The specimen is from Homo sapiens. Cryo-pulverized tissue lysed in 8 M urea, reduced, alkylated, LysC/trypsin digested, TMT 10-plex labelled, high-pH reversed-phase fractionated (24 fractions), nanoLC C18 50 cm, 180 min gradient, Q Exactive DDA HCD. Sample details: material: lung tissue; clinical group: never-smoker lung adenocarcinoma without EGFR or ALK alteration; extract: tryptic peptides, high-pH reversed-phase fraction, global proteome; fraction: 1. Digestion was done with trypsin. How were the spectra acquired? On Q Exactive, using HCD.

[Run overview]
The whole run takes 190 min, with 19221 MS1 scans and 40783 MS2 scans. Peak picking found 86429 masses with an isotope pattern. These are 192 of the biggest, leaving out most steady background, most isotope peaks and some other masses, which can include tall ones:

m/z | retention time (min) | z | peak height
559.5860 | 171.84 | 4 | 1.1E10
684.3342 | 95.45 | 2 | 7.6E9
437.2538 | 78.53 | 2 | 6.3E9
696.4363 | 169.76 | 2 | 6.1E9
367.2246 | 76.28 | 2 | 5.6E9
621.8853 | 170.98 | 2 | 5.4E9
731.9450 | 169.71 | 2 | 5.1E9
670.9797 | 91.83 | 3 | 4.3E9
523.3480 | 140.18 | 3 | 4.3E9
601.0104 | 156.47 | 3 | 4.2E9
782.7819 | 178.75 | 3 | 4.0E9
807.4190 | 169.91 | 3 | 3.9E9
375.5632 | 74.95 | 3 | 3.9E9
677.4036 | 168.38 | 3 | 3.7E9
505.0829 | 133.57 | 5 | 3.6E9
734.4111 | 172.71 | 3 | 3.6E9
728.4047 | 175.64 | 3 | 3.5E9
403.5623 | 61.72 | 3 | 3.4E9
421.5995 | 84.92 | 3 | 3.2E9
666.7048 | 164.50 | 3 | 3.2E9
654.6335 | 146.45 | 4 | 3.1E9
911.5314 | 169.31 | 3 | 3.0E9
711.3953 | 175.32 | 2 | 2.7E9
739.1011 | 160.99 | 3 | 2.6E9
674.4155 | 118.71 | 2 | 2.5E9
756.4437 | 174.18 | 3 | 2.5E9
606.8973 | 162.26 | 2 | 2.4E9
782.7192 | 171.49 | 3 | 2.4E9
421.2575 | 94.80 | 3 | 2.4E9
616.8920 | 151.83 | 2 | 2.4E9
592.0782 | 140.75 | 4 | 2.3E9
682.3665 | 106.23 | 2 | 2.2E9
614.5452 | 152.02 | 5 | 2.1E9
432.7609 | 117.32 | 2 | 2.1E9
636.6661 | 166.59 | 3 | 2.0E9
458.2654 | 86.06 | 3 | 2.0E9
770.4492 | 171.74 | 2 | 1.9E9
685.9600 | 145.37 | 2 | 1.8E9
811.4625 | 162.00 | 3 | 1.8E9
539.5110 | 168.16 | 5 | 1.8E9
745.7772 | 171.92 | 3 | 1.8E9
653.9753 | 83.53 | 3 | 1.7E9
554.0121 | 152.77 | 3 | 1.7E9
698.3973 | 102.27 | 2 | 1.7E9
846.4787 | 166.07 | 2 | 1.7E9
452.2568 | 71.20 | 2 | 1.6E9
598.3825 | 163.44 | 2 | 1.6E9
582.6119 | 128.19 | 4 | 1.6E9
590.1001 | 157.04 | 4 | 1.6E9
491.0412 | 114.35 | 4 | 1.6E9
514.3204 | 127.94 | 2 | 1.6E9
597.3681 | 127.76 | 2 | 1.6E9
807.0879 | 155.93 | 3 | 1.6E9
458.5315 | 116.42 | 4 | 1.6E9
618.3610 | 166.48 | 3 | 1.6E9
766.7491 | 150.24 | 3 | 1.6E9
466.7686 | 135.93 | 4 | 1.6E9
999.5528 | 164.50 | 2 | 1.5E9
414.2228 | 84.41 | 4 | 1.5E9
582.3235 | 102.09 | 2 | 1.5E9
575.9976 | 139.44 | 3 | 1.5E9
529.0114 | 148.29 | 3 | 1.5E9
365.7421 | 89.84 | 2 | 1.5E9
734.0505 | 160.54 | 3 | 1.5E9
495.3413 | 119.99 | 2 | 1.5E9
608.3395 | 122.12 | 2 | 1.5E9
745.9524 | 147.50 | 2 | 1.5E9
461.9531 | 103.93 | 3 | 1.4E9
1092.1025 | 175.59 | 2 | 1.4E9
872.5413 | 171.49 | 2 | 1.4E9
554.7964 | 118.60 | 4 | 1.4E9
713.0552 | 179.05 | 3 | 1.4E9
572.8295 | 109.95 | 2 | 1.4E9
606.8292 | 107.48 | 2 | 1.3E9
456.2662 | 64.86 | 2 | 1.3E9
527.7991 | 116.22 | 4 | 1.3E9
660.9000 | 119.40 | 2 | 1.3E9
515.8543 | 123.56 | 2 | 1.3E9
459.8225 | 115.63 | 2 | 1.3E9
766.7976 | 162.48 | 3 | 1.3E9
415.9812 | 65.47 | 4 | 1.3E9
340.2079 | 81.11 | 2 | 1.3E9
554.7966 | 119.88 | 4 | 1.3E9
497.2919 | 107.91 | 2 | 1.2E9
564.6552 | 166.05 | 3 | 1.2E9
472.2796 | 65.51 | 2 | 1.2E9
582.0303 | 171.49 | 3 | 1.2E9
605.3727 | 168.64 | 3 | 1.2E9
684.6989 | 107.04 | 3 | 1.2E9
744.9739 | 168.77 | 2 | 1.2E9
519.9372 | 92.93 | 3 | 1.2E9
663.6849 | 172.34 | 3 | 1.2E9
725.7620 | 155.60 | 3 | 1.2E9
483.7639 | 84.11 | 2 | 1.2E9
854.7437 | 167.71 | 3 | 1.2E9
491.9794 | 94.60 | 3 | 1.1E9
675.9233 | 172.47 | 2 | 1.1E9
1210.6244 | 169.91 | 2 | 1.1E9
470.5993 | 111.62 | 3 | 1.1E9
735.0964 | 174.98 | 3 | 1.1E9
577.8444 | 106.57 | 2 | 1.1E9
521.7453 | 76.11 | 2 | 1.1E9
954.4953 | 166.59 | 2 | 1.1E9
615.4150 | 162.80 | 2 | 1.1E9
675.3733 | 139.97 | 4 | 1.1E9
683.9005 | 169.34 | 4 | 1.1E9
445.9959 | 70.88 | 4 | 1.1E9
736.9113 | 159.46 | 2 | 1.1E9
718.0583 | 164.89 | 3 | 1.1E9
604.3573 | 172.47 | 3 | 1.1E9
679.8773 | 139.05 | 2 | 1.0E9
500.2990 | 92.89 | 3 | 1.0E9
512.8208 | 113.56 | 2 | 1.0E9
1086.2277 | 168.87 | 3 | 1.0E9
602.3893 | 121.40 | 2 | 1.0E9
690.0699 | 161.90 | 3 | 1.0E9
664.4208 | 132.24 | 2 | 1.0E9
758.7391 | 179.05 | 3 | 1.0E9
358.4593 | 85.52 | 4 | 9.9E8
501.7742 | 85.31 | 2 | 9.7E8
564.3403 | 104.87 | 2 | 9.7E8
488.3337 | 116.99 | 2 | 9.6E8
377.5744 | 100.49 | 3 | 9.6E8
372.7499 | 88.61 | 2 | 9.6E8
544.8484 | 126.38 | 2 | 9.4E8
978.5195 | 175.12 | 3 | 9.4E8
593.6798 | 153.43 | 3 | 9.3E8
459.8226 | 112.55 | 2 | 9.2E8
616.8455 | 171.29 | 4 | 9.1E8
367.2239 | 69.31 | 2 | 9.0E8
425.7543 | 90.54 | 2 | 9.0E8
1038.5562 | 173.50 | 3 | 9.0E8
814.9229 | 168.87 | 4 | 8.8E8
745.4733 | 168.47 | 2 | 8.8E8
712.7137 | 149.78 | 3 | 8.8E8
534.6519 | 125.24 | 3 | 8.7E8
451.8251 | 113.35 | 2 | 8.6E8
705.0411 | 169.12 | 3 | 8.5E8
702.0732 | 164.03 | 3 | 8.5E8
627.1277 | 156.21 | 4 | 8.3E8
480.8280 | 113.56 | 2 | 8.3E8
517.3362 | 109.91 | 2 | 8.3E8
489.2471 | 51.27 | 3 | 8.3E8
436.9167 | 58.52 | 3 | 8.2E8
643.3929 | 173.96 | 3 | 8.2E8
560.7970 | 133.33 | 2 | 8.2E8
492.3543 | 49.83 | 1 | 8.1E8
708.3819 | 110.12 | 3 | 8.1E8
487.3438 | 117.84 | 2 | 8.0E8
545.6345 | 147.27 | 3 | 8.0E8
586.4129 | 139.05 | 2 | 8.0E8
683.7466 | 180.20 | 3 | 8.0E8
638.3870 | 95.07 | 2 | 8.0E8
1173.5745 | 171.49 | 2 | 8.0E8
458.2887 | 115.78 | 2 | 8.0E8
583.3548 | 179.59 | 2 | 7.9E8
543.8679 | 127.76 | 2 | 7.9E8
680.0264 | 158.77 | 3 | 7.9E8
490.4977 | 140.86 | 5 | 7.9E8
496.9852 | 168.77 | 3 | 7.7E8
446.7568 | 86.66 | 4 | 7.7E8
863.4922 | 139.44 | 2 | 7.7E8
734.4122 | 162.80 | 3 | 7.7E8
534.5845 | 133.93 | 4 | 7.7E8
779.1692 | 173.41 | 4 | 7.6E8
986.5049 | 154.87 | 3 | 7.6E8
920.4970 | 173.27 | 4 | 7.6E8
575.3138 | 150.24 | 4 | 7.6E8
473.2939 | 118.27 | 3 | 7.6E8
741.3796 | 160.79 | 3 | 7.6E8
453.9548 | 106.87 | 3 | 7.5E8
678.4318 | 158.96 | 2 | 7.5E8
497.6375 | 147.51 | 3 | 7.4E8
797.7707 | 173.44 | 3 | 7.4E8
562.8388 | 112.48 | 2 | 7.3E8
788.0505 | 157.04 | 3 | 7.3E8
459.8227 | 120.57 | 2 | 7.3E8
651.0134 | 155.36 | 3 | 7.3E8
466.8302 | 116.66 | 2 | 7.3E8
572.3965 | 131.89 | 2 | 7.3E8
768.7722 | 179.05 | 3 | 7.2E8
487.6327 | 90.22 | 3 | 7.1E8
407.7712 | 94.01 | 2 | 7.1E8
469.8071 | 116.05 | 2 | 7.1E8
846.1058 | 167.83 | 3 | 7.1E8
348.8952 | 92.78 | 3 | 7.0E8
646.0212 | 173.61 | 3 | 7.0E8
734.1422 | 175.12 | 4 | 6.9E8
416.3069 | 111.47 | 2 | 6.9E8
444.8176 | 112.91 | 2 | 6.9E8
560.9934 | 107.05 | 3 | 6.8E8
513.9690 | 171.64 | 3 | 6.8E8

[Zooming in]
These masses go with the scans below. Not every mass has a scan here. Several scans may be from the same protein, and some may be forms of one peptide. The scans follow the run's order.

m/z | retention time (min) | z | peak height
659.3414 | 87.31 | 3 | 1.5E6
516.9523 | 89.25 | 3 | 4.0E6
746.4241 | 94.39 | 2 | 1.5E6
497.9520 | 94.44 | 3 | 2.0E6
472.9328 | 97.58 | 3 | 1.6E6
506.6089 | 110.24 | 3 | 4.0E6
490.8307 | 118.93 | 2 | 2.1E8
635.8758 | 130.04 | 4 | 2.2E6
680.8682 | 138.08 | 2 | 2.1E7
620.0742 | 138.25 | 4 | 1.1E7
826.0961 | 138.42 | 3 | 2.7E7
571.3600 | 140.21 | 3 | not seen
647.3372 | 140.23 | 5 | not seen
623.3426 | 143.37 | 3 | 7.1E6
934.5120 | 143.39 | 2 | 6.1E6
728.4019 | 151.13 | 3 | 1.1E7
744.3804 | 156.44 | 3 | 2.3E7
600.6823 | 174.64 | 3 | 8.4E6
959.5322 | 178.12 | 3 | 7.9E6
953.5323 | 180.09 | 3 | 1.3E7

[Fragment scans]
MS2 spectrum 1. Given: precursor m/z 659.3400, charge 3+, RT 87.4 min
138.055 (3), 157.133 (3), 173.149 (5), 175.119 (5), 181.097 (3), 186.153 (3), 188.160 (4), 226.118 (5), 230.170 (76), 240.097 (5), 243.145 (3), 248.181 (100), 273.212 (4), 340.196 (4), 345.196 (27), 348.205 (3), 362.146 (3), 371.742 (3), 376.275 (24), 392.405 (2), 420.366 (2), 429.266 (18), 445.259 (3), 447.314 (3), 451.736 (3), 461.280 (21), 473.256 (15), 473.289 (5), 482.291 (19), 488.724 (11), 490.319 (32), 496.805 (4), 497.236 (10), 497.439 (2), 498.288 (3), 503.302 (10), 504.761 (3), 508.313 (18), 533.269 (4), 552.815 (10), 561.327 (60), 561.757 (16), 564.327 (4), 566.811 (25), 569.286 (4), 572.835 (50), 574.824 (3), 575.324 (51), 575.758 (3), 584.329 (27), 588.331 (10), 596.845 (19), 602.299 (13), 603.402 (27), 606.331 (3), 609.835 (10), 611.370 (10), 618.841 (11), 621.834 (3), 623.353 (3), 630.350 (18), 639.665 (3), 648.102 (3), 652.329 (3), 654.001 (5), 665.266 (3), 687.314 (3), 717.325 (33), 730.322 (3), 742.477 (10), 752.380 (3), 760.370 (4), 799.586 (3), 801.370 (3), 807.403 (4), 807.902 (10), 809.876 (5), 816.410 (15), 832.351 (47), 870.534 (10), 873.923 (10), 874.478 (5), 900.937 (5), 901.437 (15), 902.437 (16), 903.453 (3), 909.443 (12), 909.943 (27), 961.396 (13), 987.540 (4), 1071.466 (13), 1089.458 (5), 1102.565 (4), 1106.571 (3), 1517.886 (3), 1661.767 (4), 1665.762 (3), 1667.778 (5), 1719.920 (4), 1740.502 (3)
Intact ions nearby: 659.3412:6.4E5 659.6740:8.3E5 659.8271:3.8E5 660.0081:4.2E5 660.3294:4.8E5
Top hit: (tmt)-DQEDDEQQRLNK(tmt)
Certainty: secure
What each peak is:
230.170: intact tag
572.835: y7++
832.351: b5
717.325: b4
490.319: y2
345.196: b1
603.402: y3
376.275: y1
630.350: y8++
508.313: y6++
816.410: y11++
473.256: b2
602.299: b3
961.396: b6
870.534: y5-NH3
807.902: y11-NH3++
742.477: y4-NH3
473.289: y2-NH3
1089.458: b7
564.327: y7-NH3++
807.403: y11-H2O++
687.314: b9++
752.380: y10++
445.259: a2
621.834: y8-NH3++
371.742: y4-NH3++

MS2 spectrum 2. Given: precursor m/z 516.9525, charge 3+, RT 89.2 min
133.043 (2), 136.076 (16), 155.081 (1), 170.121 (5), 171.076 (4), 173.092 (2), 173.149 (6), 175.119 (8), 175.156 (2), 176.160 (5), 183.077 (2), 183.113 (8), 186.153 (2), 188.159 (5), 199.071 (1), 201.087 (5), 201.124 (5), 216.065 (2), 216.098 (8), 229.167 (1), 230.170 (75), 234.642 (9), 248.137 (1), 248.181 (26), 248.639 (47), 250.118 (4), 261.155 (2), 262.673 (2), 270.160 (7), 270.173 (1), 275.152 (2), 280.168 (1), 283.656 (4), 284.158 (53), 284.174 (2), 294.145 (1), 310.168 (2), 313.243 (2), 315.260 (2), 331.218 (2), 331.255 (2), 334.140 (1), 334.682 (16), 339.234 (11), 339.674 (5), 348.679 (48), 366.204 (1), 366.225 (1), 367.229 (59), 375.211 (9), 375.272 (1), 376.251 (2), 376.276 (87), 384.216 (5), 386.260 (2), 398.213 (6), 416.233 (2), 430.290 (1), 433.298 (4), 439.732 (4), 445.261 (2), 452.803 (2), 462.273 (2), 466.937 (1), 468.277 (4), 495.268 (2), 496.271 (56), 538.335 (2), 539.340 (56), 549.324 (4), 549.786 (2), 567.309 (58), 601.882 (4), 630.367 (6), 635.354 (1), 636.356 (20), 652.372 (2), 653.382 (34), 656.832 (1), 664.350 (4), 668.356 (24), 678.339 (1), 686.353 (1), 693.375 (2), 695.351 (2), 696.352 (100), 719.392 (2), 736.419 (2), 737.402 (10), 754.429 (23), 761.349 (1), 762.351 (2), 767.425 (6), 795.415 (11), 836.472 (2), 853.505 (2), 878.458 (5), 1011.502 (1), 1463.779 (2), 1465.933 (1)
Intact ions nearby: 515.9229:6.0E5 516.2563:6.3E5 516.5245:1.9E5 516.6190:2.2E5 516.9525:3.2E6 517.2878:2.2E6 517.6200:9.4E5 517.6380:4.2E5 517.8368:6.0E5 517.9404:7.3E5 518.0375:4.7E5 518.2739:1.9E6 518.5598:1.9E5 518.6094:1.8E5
Top hit: (tmt)-HEAEVTNYK(tmt)
Certainty: secure
What each peak is:
696.352: b4
376.276: y1
230.170: intact tag
367.229: b1
567.309: b3
539.340: y2
496.271: b2
284.158: b3++
348.679: b4++
248.639: b2++
653.382: y3
668.356: a4
754.429: y4
636.356: y3-NH3
136.076: immonium Y
795.415: b5
339.234: a1
737.402: y4-NH3
216.098: TN internal
183.113: VT-H2O internal
767.425: a5
398.213: b5++
878.458: b6-H2O
201.124: VT internal
339.674: b4-H2O++
201.087: EA internal
468.277: a2
439.732: b6-H2O++
183.077: EA-H2O internal
275.152: b3-H2O++
173.092: EA-CO internal
836.472: y5-NH3
736.419: y4-H2O
853.505: y5
678.339: b4-H2O
270.173: y2++

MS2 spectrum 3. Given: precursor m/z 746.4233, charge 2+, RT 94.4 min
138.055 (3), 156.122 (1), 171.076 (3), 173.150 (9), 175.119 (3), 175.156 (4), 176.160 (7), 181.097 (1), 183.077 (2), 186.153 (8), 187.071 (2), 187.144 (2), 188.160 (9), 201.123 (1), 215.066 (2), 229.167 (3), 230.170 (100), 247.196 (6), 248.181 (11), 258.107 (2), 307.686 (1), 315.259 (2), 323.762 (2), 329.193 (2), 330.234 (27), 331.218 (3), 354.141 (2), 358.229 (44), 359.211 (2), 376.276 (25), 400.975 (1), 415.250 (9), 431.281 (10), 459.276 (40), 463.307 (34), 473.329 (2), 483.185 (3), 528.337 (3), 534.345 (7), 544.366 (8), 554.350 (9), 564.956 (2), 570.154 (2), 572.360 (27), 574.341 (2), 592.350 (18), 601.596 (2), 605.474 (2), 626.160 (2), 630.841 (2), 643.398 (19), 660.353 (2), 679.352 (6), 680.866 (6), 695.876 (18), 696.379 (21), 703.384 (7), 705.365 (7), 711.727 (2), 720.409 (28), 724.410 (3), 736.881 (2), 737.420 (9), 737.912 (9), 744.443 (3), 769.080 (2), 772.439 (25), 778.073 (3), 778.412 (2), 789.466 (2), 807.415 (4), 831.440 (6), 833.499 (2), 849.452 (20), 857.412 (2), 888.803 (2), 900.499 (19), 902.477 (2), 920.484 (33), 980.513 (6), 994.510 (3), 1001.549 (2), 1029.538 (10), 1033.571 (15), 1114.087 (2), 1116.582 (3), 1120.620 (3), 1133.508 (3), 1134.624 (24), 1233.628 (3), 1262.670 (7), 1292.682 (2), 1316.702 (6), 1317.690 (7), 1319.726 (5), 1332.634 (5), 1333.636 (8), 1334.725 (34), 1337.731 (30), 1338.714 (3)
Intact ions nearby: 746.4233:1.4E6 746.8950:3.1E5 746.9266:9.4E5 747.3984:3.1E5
Top hit: (tmt)-QTIAEQESK(tmt)
Certainty: secure
What each peak is:
230.170: intact tag
358.229: b1
459.276: b2
463.307: y2
920.484: y6
720.409: y4
572.360: b3
330.234: a1
376.276: y1
772.439: b5
1134.624: y8
849.452: y5
643.398: b4
900.499: b6
592.350: y3
1033.571: y7
1029.538: b7
431.281: a2
554.350: b3-H2O
737.912: parent-NH3++
737.420: parent-H2O++
544.366: a3
703.384: y4-NH3
831.440: y5-H2O
744.443: a5
1116.582: b8
902.477: y6-H2O
1001.549: a7
574.341: y3-H2O
258.107: EQ internal

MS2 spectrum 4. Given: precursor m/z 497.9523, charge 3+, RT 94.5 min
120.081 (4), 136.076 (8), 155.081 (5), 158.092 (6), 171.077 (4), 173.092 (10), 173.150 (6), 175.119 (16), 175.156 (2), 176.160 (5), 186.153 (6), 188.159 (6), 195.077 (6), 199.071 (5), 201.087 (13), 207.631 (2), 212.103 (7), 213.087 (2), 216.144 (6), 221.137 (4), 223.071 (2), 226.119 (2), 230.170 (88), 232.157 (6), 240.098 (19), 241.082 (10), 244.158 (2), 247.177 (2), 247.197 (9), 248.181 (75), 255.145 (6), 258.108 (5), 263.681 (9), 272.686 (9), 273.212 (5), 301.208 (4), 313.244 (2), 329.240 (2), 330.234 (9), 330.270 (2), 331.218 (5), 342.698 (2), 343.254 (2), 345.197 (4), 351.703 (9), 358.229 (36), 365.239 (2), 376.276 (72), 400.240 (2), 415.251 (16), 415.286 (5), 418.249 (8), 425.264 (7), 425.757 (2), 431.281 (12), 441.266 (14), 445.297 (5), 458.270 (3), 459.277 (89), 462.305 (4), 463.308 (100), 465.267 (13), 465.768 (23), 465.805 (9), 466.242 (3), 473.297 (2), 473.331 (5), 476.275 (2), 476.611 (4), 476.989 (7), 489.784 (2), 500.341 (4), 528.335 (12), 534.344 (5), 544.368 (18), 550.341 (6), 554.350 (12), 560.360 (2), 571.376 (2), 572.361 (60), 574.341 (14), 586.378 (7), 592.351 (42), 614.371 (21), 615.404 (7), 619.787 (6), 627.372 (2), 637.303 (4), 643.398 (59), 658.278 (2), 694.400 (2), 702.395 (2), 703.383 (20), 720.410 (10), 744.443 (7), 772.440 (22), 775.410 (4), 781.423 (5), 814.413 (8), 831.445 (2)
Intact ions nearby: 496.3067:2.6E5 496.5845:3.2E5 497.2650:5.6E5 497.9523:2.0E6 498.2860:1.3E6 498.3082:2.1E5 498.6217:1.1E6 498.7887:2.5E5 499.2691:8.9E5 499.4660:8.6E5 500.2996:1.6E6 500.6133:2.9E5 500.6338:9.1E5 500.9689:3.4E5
The same neutral mass as scan 3, at another charge and at about the same time. Shared peaks include scan 3's b2, b3, b4, b5, y1, y2, y3 and y4.
Top hit: (tmt)-QTIAEQESK(tmt)
Certainty: secure
What each peak is:
463.308: y2
459.277: b2
230.170: intact tag
376.276: y1
572.361: b3
643.398: b4
592.351: y3
358.229: b1
772.440: b5
703.383: y4-NH3
240.098: EQ-H2O internal
544.368: a3
441.266: b2-H2O
574.341: y3-H2O
201.087: AE internal
554.350: b3-H2O
431.281: a2
720.410: y4
173.092: AE-CO internal
330.234: a1
351.703: y4-H2O++
744.443: a5
615.404: a4
232.157: y2++
258.108: EQ internal
445.297: y2-H2O
345.197: y7+++
702.395: y4-H2O
831.445: y5-H2O

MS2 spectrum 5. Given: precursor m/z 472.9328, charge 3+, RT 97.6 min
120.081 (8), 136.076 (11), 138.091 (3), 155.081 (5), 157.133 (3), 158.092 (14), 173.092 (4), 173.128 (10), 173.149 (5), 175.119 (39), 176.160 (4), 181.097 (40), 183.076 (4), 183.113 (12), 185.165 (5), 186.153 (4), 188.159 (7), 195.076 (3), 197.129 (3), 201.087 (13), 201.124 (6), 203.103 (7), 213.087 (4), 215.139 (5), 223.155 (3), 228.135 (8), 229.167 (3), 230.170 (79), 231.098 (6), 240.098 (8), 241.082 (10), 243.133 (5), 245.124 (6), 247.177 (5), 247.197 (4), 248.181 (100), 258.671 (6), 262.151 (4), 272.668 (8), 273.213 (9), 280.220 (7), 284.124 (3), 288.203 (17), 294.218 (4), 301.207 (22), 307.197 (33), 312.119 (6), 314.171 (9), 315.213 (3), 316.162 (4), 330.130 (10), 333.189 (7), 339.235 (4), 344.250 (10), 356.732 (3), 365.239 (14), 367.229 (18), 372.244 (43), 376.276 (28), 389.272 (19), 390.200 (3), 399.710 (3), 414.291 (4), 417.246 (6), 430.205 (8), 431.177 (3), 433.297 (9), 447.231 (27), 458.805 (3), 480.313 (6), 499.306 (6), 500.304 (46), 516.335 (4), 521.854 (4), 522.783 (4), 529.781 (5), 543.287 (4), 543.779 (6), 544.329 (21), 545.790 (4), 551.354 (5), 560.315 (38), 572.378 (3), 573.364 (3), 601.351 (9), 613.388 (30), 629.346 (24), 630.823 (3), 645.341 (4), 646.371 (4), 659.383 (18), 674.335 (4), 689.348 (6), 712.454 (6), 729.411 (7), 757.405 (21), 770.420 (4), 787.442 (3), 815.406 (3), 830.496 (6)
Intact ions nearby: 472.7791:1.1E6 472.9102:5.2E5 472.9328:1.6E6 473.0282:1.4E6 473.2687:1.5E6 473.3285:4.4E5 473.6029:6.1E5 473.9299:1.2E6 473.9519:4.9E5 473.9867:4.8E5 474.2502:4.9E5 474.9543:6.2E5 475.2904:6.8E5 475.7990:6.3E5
Top hit: (tmt)-AAQEQVLNASR via the M+1 peak
Certainty: secure
What each peak is:
230.170: intact tag
500.304: b3
372.244: b2
175.119: y1
560.315: y5
447.231: y4
629.346: b4
301.207: b1
757.405: b5
659.383: y6
158.092: y1-NH3
344.250: a2
273.213: a1
601.351: a4
430.205: y4-NH3
333.189: y3
729.411: a5
245.124: y2-NH3
262.151: y2
770.420: y7-NH3
316.162: y3-NH3
543.287: y5-NH3
787.442: y7

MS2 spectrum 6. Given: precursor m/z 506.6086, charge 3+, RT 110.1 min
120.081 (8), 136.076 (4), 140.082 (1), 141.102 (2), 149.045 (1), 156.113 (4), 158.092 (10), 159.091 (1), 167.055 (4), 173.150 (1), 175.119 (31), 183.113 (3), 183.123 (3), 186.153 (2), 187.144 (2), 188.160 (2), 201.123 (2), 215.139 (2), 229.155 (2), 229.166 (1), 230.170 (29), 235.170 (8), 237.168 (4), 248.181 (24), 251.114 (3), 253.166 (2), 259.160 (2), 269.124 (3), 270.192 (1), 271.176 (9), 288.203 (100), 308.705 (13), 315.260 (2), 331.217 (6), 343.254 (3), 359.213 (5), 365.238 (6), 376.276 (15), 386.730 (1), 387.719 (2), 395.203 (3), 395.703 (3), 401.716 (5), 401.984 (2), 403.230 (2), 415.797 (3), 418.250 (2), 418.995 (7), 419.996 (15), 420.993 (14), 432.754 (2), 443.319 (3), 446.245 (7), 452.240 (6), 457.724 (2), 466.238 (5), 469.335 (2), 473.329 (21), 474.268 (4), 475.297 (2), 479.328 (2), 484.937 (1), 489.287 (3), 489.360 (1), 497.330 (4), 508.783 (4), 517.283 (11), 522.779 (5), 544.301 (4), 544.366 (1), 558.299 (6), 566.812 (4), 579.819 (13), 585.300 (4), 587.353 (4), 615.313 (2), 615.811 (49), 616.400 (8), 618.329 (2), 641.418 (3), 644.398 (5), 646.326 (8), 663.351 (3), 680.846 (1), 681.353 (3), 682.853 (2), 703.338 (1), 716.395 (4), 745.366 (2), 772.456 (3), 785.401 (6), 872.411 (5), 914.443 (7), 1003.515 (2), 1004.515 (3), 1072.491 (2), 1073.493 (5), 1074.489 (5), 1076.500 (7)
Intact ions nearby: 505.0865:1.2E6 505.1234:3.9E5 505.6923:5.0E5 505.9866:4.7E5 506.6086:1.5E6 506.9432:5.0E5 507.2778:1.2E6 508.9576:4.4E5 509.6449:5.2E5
Top hit: (tmt)-ESAEREIADLR
Certainty: secure
What each peak is:
288.203: y2
615.811: b9++
175.119: y1
230.170: intact tag
517.283: b3
158.092: y1-NH3
271.176: y2-NH3
646.326: b4
914.443: b6-NH3
446.245: b2
331.217: a1
558.299: b8++
785.401: b5-NH3
359.213: b1
466.238: b6++
401.716: b5++
522.779: b7++
474.268: y4
587.353: y5
716.395: y6
663.351: b10-H2O++
489.287: a3
457.724: b6-NH3++
403.230: y3
618.329: a4
418.250: a2
270.192: y2-H2O

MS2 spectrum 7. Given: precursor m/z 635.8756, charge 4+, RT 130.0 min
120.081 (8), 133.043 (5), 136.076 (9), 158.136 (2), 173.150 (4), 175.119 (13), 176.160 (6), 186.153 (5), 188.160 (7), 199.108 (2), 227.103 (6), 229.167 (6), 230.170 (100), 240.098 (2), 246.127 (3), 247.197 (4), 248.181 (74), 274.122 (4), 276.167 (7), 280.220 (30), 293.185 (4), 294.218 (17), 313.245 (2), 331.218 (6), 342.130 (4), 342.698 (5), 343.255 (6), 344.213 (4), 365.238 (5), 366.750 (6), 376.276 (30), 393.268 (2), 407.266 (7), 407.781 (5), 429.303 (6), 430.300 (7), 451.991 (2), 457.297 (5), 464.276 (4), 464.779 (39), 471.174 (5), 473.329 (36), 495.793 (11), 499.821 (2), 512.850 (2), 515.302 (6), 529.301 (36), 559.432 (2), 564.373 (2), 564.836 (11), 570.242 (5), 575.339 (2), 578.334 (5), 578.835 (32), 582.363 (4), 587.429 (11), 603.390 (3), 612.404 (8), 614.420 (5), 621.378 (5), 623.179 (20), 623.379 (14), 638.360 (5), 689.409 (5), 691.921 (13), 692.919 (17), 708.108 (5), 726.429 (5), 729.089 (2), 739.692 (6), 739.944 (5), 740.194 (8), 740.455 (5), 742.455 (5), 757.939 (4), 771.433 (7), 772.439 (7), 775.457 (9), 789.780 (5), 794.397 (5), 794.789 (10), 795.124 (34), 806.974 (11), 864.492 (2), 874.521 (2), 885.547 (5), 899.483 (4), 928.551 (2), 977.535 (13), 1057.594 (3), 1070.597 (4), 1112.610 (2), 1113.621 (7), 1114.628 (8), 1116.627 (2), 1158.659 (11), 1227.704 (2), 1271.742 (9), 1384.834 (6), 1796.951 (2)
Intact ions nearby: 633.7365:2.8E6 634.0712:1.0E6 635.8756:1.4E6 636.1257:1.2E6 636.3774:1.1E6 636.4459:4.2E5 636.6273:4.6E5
Top hit: (tmt)-K(tmt)PEDEVLIC(cam)IQQRPK(tmt)
Certainty: secure
What each peak is:
230.170: intact tag
464.779: b4++
529.301: b5++
473.329: y2
578.835: b6++
376.276: y1
692.919: y9++
294.218: b1++
691.921: b8++
977.535: y14++
587.429: b1
806.974: y11++
1158.659: y7
1271.742: y8
612.404: y3-NH3
407.266: b3++
1384.834: y9
471.174: PEDE internal
570.242: PEDEV internal
885.547: y5
742.455: y10++
133.043: immonium C(cam)
740.455: y4-NH3
342.130: PED internal
1057.594: b5
559.432: a1
864.492: y12++
928.551: b4
499.821: y6++

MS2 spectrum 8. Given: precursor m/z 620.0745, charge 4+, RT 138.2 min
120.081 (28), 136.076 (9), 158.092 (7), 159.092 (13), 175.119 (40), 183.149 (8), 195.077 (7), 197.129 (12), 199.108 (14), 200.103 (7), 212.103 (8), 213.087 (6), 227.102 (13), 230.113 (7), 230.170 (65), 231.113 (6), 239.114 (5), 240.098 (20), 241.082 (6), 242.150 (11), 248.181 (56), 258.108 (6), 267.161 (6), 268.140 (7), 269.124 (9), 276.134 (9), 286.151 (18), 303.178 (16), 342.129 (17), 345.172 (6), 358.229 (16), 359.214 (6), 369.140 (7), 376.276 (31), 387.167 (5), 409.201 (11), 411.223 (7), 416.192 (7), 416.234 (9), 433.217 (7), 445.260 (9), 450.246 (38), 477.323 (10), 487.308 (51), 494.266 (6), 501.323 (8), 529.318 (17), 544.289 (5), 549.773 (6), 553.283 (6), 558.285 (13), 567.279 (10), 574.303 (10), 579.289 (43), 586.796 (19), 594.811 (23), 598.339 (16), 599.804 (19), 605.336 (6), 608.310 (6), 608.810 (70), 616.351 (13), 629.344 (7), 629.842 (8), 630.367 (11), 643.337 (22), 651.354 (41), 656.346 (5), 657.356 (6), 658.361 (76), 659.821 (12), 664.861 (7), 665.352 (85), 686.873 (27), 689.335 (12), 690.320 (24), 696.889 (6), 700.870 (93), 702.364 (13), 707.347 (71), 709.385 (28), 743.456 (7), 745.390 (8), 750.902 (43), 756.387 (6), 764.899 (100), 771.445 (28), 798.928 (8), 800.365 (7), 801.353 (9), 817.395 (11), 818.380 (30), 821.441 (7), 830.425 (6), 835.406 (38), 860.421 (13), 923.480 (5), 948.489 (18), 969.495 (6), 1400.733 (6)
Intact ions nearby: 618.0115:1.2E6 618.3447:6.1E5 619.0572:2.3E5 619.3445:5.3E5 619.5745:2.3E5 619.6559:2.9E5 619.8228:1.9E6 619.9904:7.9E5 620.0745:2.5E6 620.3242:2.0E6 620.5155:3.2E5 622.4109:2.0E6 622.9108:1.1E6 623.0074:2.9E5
Top hit: (tmt)-QSEQQRETLAQLQQEFQR via the M+1 peak
Certainty: secure
What each peak is:
764.899: b11++
700.870: b10++
665.352: b9++
707.347: y5
608.810: b8++
230.170: intact tag
579.289: y4
175.119: y1
450.246: y3
835.406: y6
818.380: y6-NH3
120.081: immonium F
690.320: y5-NH3
240.098: EQ-H2O internal
599.804: b8-H2O++
948.489: y7
286.151: y2-NH3
358.229: b1
303.178: y2
558.285: b7++
702.364: b4
689.335: y5-H2O
409.201: y6-H2O++
817.395: y6-H2O
242.150: QL internal
574.303: b3
276.134: FQ internal
445.260: b2
433.217: y3-NH3
200.103: AQ internal
821.441: b12++
158.092: y1-NH3
230.113: EQ-CO internal
345.172: y5-H2O++
1400.733: b10
549.773: b7-NH3++
258.108: EQ internal
830.425: b5
756.387: b11-NH3++
969.495: b6-NH3
656.346: b9-H2O++

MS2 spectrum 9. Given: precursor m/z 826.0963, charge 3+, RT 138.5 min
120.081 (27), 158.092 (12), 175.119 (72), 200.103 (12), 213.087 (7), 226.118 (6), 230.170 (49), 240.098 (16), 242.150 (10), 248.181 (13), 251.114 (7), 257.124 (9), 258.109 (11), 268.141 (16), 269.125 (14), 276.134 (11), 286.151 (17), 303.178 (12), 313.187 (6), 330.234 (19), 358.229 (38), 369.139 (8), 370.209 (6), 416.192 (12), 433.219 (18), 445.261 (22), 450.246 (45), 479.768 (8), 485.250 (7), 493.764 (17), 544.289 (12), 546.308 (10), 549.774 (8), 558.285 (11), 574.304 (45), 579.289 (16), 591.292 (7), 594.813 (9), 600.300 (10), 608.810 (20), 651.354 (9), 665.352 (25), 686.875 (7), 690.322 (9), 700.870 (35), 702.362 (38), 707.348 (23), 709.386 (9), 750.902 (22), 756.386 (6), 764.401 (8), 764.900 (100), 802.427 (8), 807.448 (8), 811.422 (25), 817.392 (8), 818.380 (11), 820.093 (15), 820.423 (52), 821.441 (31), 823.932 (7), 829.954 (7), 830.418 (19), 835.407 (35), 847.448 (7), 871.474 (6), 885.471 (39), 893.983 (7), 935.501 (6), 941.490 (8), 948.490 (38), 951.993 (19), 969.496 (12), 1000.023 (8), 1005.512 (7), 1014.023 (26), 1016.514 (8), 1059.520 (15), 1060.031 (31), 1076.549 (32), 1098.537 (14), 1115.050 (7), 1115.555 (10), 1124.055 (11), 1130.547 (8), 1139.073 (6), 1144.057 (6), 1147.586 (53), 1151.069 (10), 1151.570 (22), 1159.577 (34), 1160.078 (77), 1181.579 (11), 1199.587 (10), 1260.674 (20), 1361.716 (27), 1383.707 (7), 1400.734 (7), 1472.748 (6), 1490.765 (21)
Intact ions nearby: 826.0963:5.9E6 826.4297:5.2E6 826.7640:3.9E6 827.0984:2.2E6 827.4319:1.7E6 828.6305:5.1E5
Top hit: (tmt)-QSEQQRETLAQLQQEFQR
Certainty: secure
What each peak is:
764.900: b11++
175.119: y1
1147.586: y9
820.423: parent-NH3+++
230.170: intact tag
450.246: y3
574.304: b3
885.471: b13++
702.362: b4
948.490: y7
358.229: b1
700.870: b10++
835.407: y6
1076.549: y8
821.441: b12++
1060.031: y17++
120.081: immonium F
1361.716: y11
1014.023: b15++
665.352: b9++
707.348: y5
445.261: b2
1490.765: y12
1260.674: y10
608.810: b8++
830.418: b5
330.234: a1
951.993: y15++
433.219: y3-NH3
493.764: b6++
286.151: y2-NH3
579.289: y4
240.098: EQ-H2O internal
1059.520: y8-NH3
820.093: parent-H2O+++
1098.537: b7-NH3
303.178: y2
158.092: y1-NH3
200.103: AQ internal
969.496: b6-NH3
258.109: EQ internal
276.134: FQ internal
818.380: y6-NH3
558.285: b7++
1115.555: b7
242.150: QL internal
600.300: b8-NH3++
546.308: a3
1199.587: b8-NH3
690.322: y5-NH3
257.124: QQ internal
549.774: b7-NH3++
817.392: y6-H2O
802.427: a5
1016.514: y16++
1005.512: b15-NH3++
1400.734: b10
823.932: y13++
1383.707: b10-NH3
485.250: b6-NH3++
370.209: QLQ internal
1472.748: y12-H2O
756.386: b11-NH3++
313.187: LAQ internal

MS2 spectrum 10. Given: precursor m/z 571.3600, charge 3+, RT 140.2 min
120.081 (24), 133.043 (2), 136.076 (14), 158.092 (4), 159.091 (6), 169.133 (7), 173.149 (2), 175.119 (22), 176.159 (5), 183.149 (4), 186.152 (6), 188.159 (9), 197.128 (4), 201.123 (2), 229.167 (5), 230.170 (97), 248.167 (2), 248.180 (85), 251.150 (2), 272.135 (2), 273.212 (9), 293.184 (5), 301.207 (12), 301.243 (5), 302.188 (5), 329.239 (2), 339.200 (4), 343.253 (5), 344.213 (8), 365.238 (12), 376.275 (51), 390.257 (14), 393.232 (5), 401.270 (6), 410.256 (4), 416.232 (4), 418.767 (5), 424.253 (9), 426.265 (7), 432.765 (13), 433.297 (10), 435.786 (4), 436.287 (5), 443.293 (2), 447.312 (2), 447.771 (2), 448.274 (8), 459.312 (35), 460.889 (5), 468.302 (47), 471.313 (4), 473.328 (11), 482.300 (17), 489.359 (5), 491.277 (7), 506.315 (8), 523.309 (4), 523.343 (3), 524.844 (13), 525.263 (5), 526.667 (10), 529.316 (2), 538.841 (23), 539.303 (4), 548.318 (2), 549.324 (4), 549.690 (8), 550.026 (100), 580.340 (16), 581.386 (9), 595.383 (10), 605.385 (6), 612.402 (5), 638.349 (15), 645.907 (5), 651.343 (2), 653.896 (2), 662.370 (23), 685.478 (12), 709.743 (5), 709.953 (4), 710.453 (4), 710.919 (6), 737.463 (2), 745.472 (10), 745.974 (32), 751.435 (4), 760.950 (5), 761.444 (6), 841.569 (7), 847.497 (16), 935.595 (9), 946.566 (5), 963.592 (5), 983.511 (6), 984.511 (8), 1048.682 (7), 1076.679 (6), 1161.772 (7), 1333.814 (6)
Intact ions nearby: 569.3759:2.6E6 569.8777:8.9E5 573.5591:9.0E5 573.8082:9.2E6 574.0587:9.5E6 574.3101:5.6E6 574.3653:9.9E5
Top hit: (tmt)-GRPGPIGVLLM(ox)K(tmt)
Certainty: secure
What each peak is:
550.026: parent-CH4SO+++
230.170: intact tag
376.275: y1
459.312: y2-CH4SO
538.841: b9++
482.300: b8++
580.340: b4-NH3
847.497: b7-NH3
432.765: b7++
685.478: y4-CH4SO
595.383: b10++
935.595: a8
424.253: b7-NH3++
426.265: b2-NH3
1048.682: a9
841.569: y6-CH4SO
1076.679: b9
963.592: b8
946.566: b8-NH3
339.200: b5-NH3++
523.309: y2
443.293: b2

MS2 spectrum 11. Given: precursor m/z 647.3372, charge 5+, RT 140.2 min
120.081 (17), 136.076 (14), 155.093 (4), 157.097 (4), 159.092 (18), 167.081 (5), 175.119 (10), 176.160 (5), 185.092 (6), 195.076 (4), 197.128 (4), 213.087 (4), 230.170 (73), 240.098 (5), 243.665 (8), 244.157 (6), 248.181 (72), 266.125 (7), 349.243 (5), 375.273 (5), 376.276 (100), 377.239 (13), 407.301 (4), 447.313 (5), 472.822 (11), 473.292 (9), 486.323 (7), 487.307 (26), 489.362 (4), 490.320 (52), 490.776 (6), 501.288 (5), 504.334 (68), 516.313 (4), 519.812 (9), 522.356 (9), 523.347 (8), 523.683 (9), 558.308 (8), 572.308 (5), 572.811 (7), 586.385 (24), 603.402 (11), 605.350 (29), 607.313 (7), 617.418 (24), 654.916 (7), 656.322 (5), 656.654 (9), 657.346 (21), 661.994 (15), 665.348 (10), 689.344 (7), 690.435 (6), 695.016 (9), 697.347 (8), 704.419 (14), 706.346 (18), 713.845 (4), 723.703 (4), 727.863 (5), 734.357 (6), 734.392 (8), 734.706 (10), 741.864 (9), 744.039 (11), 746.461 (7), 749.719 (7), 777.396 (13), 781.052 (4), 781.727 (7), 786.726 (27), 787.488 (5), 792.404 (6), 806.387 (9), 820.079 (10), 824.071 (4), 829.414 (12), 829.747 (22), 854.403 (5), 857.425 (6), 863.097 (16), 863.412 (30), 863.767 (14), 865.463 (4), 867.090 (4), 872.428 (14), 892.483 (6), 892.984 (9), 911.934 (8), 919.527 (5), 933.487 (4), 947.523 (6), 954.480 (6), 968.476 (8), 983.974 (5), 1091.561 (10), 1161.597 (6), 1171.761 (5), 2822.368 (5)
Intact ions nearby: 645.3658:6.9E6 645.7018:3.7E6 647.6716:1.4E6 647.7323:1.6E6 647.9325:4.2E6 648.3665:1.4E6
Top hit: (tmt)-FLDEQAIDREHERDVFQ(deam)QEIQK(tmt)
Certainty: uncertain
Other contenders: (tmt)-FLDEQAIDREHERDVFQQ(deam)EIQK(tmt) [outside chance]; (tmt)-FLDEQAIDREHERDVFQQEIQK(tmt) via the M+1 peak [outside chance]
What each peak is (best match):
376.276: y1
230.170: intact tag
504.334: y2
490.320: b2
605.350: b3
487.307: y2-NH3
617.418: y3
829.747: b18+++
120.081: immonium F
661.994: b14+++
377.239: b1
744.039: b16+++
695.016: b15+++
734.392: b4
746.461: y4
486.323: y2-H2O
244.157: y2-NH3++
1161.597: b8
792.404: b11++
983.974: b14-NH3++
349.243: a1
933.487: b6

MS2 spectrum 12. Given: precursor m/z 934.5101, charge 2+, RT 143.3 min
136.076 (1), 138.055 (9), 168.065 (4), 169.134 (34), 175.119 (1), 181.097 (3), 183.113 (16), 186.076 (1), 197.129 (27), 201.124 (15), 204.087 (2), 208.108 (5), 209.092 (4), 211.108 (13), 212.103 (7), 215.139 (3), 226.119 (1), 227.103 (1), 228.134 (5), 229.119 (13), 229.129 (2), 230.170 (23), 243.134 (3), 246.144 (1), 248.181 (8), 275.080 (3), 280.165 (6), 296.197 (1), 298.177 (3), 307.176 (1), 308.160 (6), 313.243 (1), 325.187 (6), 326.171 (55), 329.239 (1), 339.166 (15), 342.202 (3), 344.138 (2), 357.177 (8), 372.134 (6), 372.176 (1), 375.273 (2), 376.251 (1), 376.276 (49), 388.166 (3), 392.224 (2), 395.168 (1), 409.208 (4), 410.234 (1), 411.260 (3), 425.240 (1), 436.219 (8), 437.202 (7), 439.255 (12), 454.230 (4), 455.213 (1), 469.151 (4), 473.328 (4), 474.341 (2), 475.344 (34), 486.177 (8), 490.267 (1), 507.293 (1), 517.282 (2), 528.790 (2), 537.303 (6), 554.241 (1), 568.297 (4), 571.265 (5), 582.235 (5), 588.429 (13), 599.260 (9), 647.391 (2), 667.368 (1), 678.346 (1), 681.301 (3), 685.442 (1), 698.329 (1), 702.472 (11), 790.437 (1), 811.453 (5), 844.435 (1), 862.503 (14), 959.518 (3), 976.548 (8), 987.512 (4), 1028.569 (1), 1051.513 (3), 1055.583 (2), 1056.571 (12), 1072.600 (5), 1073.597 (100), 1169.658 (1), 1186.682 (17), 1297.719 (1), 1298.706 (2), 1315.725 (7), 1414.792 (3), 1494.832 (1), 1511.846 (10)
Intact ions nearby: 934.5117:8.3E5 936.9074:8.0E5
Top hit: EVQPVELPNC(cam)NLVK(tmt)
Certainty: secure
What each peak is:
1073.597: y7
326.171: PVE internal
376.276: y1
475.344: y2
169.134: PV-CO internal
197.129: PV internal
230.170: intact tag
1186.682: y8
339.166: b3-H2O
201.124: a2
862.503: y5
211.108: b2-H2O
588.429: y3
229.119: b2
439.255: PVEL internal
1056.571: y7-NH3
702.472: y4
1511.846: y11
599.260: PNC(cam)NL internal
976.548: y6
357.177: b3
436.219: b4-H2O
486.177: PNC(cam)N internal
212.103: PN internal
1315.725: y9
437.202: b4-NH3
372.134: PNC(cam) internal
325.187: VQP internal
537.303: y7++
308.160: PVE-H2O internal
228.134: VQ internal
811.453: y12-H2O++
454.230: b4
959.518: y6-NH3
243.134: EL internal
342.202: VEL internal
215.139: EL-CO internal
275.080: NC(cam) internal
388.166: C(cam)NL internal
1414.792: y10
528.790: y7-NH3++
1298.706: y9-NH3
698.329: PNC(cam)NLV internal
226.119: QP internal
685.442: y4-NH3
1169.658: y8-NH3
1297.719: y9-H2O
1494.832: y11-NH3

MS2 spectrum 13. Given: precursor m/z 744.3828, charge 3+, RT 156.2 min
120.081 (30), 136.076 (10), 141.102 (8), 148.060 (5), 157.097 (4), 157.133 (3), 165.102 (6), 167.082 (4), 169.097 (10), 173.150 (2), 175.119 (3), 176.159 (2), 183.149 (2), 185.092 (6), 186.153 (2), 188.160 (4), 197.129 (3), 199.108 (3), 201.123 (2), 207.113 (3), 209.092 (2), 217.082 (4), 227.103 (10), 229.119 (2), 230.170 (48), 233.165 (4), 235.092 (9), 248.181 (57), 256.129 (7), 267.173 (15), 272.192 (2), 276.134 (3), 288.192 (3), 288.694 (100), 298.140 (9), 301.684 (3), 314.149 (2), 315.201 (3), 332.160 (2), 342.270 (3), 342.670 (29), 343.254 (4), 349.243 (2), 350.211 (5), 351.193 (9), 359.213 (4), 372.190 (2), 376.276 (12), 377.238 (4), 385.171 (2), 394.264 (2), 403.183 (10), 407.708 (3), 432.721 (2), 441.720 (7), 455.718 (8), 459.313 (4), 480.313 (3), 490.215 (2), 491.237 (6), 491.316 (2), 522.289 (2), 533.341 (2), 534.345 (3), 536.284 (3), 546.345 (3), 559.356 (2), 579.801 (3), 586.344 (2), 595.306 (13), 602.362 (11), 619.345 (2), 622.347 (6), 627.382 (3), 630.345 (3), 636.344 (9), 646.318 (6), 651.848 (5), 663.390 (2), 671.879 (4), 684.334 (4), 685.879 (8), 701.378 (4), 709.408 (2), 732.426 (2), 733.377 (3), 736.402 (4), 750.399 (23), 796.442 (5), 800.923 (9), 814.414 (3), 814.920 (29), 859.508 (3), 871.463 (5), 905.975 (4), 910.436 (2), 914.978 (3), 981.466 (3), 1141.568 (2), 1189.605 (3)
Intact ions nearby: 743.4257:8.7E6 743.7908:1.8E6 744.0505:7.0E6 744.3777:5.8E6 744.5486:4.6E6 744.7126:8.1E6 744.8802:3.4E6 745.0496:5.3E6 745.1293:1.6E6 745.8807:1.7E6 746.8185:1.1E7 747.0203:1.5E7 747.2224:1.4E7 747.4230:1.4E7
Top hit: (tmt)-EINAREESLVEELSPASE
Certainty: secure
What each peak is:
230.170: intact tag
814.920: b12++
750.399: b11++
403.183: y4
235.092: y2
636.344: b9++
685.879: b10++
871.463: b13++
148.060: y1
359.213: b1
905.975: b14-H2O++
217.082: y2-H2O
579.801: b8++
536.284: b7++
914.978: b14++
385.171: y4-H2O
490.215: y5
1141.568: b8-NH3
586.344: b3

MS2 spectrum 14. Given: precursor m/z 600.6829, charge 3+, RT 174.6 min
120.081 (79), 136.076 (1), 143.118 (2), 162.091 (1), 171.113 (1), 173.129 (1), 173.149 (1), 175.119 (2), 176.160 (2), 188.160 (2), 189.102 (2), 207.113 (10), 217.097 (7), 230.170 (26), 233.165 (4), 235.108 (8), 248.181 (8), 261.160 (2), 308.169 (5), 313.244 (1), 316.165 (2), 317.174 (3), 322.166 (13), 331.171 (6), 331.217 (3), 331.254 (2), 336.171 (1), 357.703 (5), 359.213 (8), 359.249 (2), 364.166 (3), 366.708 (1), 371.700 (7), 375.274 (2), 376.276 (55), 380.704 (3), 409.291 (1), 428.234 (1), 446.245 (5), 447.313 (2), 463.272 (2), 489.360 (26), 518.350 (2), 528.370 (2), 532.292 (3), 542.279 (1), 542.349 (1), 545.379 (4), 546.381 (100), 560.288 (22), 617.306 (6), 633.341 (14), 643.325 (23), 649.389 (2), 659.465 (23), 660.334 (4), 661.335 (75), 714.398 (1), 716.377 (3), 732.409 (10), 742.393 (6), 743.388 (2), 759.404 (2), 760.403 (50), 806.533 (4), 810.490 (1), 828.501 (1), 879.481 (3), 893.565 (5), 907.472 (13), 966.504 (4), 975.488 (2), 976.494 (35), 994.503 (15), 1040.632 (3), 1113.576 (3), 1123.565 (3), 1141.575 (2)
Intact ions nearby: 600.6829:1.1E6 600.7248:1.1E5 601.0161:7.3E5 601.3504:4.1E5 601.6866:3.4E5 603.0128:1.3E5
Top hit: (tmt)-ESNTVFSFLGLK(tmt)
Certainty: secure
What each peak is:
546.381: y3
120.081: immonium F
661.335: b4
376.276: y1
760.403: b5
976.494: b7-H2O
489.360: y2
230.170: intact tag
643.325: b4-H2O
659.465: y4
560.288: b3
994.503: b7
633.341: a4
907.472: b6
732.409: a5
207.113: FS-CO internal
359.213: b1
235.108: FS internal
217.097: FS-H2O internal
742.393: b5-H2O
893.565: y6
446.245: b2
233.165: FL-CO internal
806.533: y5
966.504: a7
879.481: a6
1123.565: b8-H2O
1040.632: y7
532.292: a3
331.217: a1
1113.576: a8
1141.575: b8
261.160: FL internal
528.370: y3-H2O
359.249: y1-NH3
143.118: LG-CO internal
171.113: LG internal
542.279: b3-H2O
428.234: b2-H2O

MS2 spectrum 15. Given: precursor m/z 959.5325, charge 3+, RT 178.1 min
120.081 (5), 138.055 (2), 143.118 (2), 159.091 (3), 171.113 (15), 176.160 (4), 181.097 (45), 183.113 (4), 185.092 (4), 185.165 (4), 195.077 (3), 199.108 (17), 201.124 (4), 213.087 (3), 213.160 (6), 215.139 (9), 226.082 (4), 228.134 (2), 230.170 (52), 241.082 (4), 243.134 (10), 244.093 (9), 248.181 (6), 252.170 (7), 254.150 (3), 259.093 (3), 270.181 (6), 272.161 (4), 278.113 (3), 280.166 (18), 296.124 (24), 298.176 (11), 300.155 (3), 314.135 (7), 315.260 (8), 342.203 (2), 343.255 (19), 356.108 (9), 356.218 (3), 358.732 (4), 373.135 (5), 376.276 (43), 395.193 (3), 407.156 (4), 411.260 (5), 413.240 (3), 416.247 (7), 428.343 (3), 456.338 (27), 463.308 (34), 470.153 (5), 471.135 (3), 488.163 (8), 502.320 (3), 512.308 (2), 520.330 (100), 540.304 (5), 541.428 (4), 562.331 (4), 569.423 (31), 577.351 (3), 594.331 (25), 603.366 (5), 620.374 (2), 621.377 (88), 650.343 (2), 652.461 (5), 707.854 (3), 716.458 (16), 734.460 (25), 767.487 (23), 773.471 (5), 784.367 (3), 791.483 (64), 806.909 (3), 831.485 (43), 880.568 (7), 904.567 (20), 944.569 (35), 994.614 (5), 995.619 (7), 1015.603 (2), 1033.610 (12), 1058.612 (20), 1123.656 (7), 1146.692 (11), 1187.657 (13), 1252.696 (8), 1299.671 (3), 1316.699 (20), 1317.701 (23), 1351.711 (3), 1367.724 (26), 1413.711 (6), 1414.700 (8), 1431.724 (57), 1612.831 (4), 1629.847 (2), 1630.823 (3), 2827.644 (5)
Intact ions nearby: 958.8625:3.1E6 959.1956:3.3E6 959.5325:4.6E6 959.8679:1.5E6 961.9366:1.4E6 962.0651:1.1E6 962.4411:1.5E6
Top hit: (tmt)-ILLM(ox)DLNEEDPTVLELGITGSK(tmt) via the M+2 peak
Certainty: secure
What each peak is:
520.330: y3
621.377: y4
791.483: y6
1431.724: b10
230.170: intact tag
181.097: PT-H2O internal
376.276: y1
831.485: b5
944.569: b6
463.308: y2
569.423: b3
456.338: b2
1367.724: b10-CH4SO
734.460: y5
296.124: DPT-H2O internal
767.487: b5-CH4SO
1317.701: b9 isotope
904.567: y7
1316.699: b9
1058.612: b7
343.255: b1
280.166: PTV-H2O internal
199.108: PT internal
716.458: b4
171.113: LG internal
1187.657: b8
1033.610: y8
298.176: PTV internal
1146.692: y9
243.134: LE internal
244.093: NE internal
215.139: IT internal
315.260: a1
1252.696: b9-CH4SO
488.163: NEED internal
1414.700: b10-NH3
880.568: b6-CH4SO
1123.656: b8-CH4SO
995.619: b7-CH4SO isotope
314.135: DPT internal
213.160: VL internal
1413.711: b10-H2O
652.461: b4-CH4SO
540.304: PTVLE internal
373.135: NEE internal
994.614: b7-CH4SO
773.471: y6-H2O
603.366: y4-H2O
411.260: PTVL internal
226.082: NE-H2O internal
358.732: y5-H2O++
241.082: EE-H2O internal
201.124: TV internal
183.113: TV-H2O internal
272.161: GIT internal
185.165: VL-CO internal
185.092: DP-CO internal
541.428: a3
259.093: EE internal
254.150: GIT-H2O internal
300.155: ELG internal
213.087: DP internal
356.218: LEL internal
428.343: a2
502.320: y3-H2O
1299.671: b9-NH3
413.240: LELG internal
143.118: LG-CO internal
228.134: LN internal
1015.603: y8-H2O
342.203: VLE internal

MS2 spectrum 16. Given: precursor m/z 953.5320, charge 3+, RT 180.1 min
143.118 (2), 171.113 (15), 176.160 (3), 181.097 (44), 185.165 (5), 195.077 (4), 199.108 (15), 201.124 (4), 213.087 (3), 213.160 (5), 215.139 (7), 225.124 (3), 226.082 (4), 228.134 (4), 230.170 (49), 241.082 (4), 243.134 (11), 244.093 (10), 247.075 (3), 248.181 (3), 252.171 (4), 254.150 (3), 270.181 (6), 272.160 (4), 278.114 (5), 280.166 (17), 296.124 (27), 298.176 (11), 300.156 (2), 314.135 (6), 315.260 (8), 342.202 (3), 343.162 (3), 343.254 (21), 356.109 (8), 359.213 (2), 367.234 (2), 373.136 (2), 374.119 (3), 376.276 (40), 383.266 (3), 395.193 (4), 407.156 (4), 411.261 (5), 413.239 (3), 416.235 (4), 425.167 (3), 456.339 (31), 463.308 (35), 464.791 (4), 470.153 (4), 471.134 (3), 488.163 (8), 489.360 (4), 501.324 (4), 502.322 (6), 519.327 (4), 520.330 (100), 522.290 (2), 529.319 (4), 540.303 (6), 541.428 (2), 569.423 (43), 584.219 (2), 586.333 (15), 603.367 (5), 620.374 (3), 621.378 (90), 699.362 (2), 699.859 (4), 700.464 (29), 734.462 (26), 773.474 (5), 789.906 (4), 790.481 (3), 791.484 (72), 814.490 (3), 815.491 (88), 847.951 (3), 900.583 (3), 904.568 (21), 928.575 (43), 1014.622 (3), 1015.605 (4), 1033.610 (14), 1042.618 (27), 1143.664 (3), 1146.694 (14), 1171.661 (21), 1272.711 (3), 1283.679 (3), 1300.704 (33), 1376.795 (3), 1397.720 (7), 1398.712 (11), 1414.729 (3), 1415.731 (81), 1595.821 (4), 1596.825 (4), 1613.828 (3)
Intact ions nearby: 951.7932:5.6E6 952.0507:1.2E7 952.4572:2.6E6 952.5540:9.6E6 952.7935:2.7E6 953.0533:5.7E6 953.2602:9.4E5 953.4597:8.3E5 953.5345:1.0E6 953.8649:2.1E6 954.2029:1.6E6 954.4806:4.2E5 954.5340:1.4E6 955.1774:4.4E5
Top hit: (tmt)-ILLMDLNEEDPTVLELGITGSK(tmt)
Certainty: secure
What each peak is:
520.330: y3
621.378: y4
815.491: b5
1415.731: b10
791.484: y6
230.170: intact tag
181.097: PT-H2O internal
569.423: b3
928.575: b6
376.276: y1
463.308: y2
1300.704: b9
456.339: b2
700.464: b4
1042.618: b7
296.124: DPT-H2O internal
734.462: y5
343.254: b1
1171.661: b8
904.568: y7
280.166: PTV-H2O internal
171.113: LG internal
199.108: PT internal
1033.610: y8
1146.694: y9
1398.712: b10-NH3
243.134: LE internal
298.176: PTV internal
244.093: NE internal
315.260: a1
356.109: EED-H2O internal
488.163: NEED internal
1397.720: b10-H2O
215.139: IT internal
314.135: DPT internal
502.322: y3-H2O
540.303: PTVLE internal
603.367: y4-H2O
411.261: PTVL internal
185.165: VL-CO internal
773.474: y6-H2O
213.160: VL internal
226.082: NE-H2O internal
1596.825: b12-H2O isotope
1015.605: y8-H2O
1595.821: b12-H2O
272.160: GIT internal
228.134: LN internal
201.124: TV internal
1283.679: b9-NH3
342.202: VLE internal
225.124: LE-H2O internal
1143.664: a8
374.119: EED internal
254.150: GIT-H2O internal
213.087: DP internal
1613.828: b12
900.583: a6
1014.622: a7
343.162: DLN internal
413.239: LELG internal
1272.711: a9
247.075: MD internal
541.428: a3
373.136: NEE internal
300.156: ELG internal
143.118: LG-CO internal

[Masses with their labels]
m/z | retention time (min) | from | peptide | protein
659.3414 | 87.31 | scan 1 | (tmt)-DQEDDEQQRLNK(tmt) | RABEP1
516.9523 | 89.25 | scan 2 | (tmt)-HEAEVTNYK(tmt) | AKAP9
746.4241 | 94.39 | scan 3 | (tmt)-QTIAEQESK(tmt) | AKAP9
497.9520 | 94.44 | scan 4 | (tmt)-QTIAEQESK(tmt) | AKAP9
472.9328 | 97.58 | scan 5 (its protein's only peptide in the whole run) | (tmt)-AAQEQVLNASR via the M+1 peak | DNAJC2 (rests on one peptide)
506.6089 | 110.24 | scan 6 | (tmt)-ESAEREIADLR | RABEP1
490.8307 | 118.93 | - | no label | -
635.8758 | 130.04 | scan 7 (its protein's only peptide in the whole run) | (tmt)-K(tmt)PEDEVLIC(cam)IQQRPK(tmt) | CAPN5 (rests on one peptide)
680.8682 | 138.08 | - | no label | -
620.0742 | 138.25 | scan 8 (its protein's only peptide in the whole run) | (tmt)-QSEQQRETLAQLQQEFQR via the M+1 peak | PFDN6 (rests on one peptide)
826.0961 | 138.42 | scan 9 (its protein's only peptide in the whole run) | (tmt)-QSEQQRETLAQLQQEFQR | PFDN6 (rests on one peptide)
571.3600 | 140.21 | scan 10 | (tmt)-GRPGPIGVLLM(ox)K(tmt) | TJP2
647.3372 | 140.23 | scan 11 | (tmt)-FLDEQAIDREHERDVFQ(deam)QEIQK(tmt) (uncertain) | AKAP9
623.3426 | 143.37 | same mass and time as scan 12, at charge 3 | EVQPVELPNC(cam)NLVK(tmt) | PON1
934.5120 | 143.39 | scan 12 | EVQPVELPNC(cam)NLVK(tmt) | PON1
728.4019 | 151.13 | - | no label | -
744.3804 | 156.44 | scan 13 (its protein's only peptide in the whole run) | (tmt)-EINAREESLVEELSPASE | BCL2L13 (rests on one peptide)
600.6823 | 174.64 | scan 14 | (tmt)-ESNTVFSFLGLK(tmt) | SH3BGRL2
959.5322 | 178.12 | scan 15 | (tmt)-ILLM(ox)DLNEEDPTVLELGITGSK(tmt) via the M+2 peak | PON1
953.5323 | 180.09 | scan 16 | (tmt)-ILLMDLNEEDPTVLELGITGSK(tmt) | PON1

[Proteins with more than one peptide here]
- Scans 1 and 6: 2 peptides of Rab GTPase-binding effector protein 1 (RABEP1, Q15276). These scans cover residues 148-158 and 320-331 of its 862 residues.
- Scans 2, 3, 4 and 11: 3 peptides of A-kinase anchor protein 9 (AKAP9, Q99996). These scans cover residues 549-557, 589-597 and 2068-2089 of its 3907 residues.
- Scans 12, 15 and 16: 2 peptides of Serum paraoxonase/arylesterase 1 (PON1, P27169). These scans cover residues 33-46 and 85-106 of its 355 residues.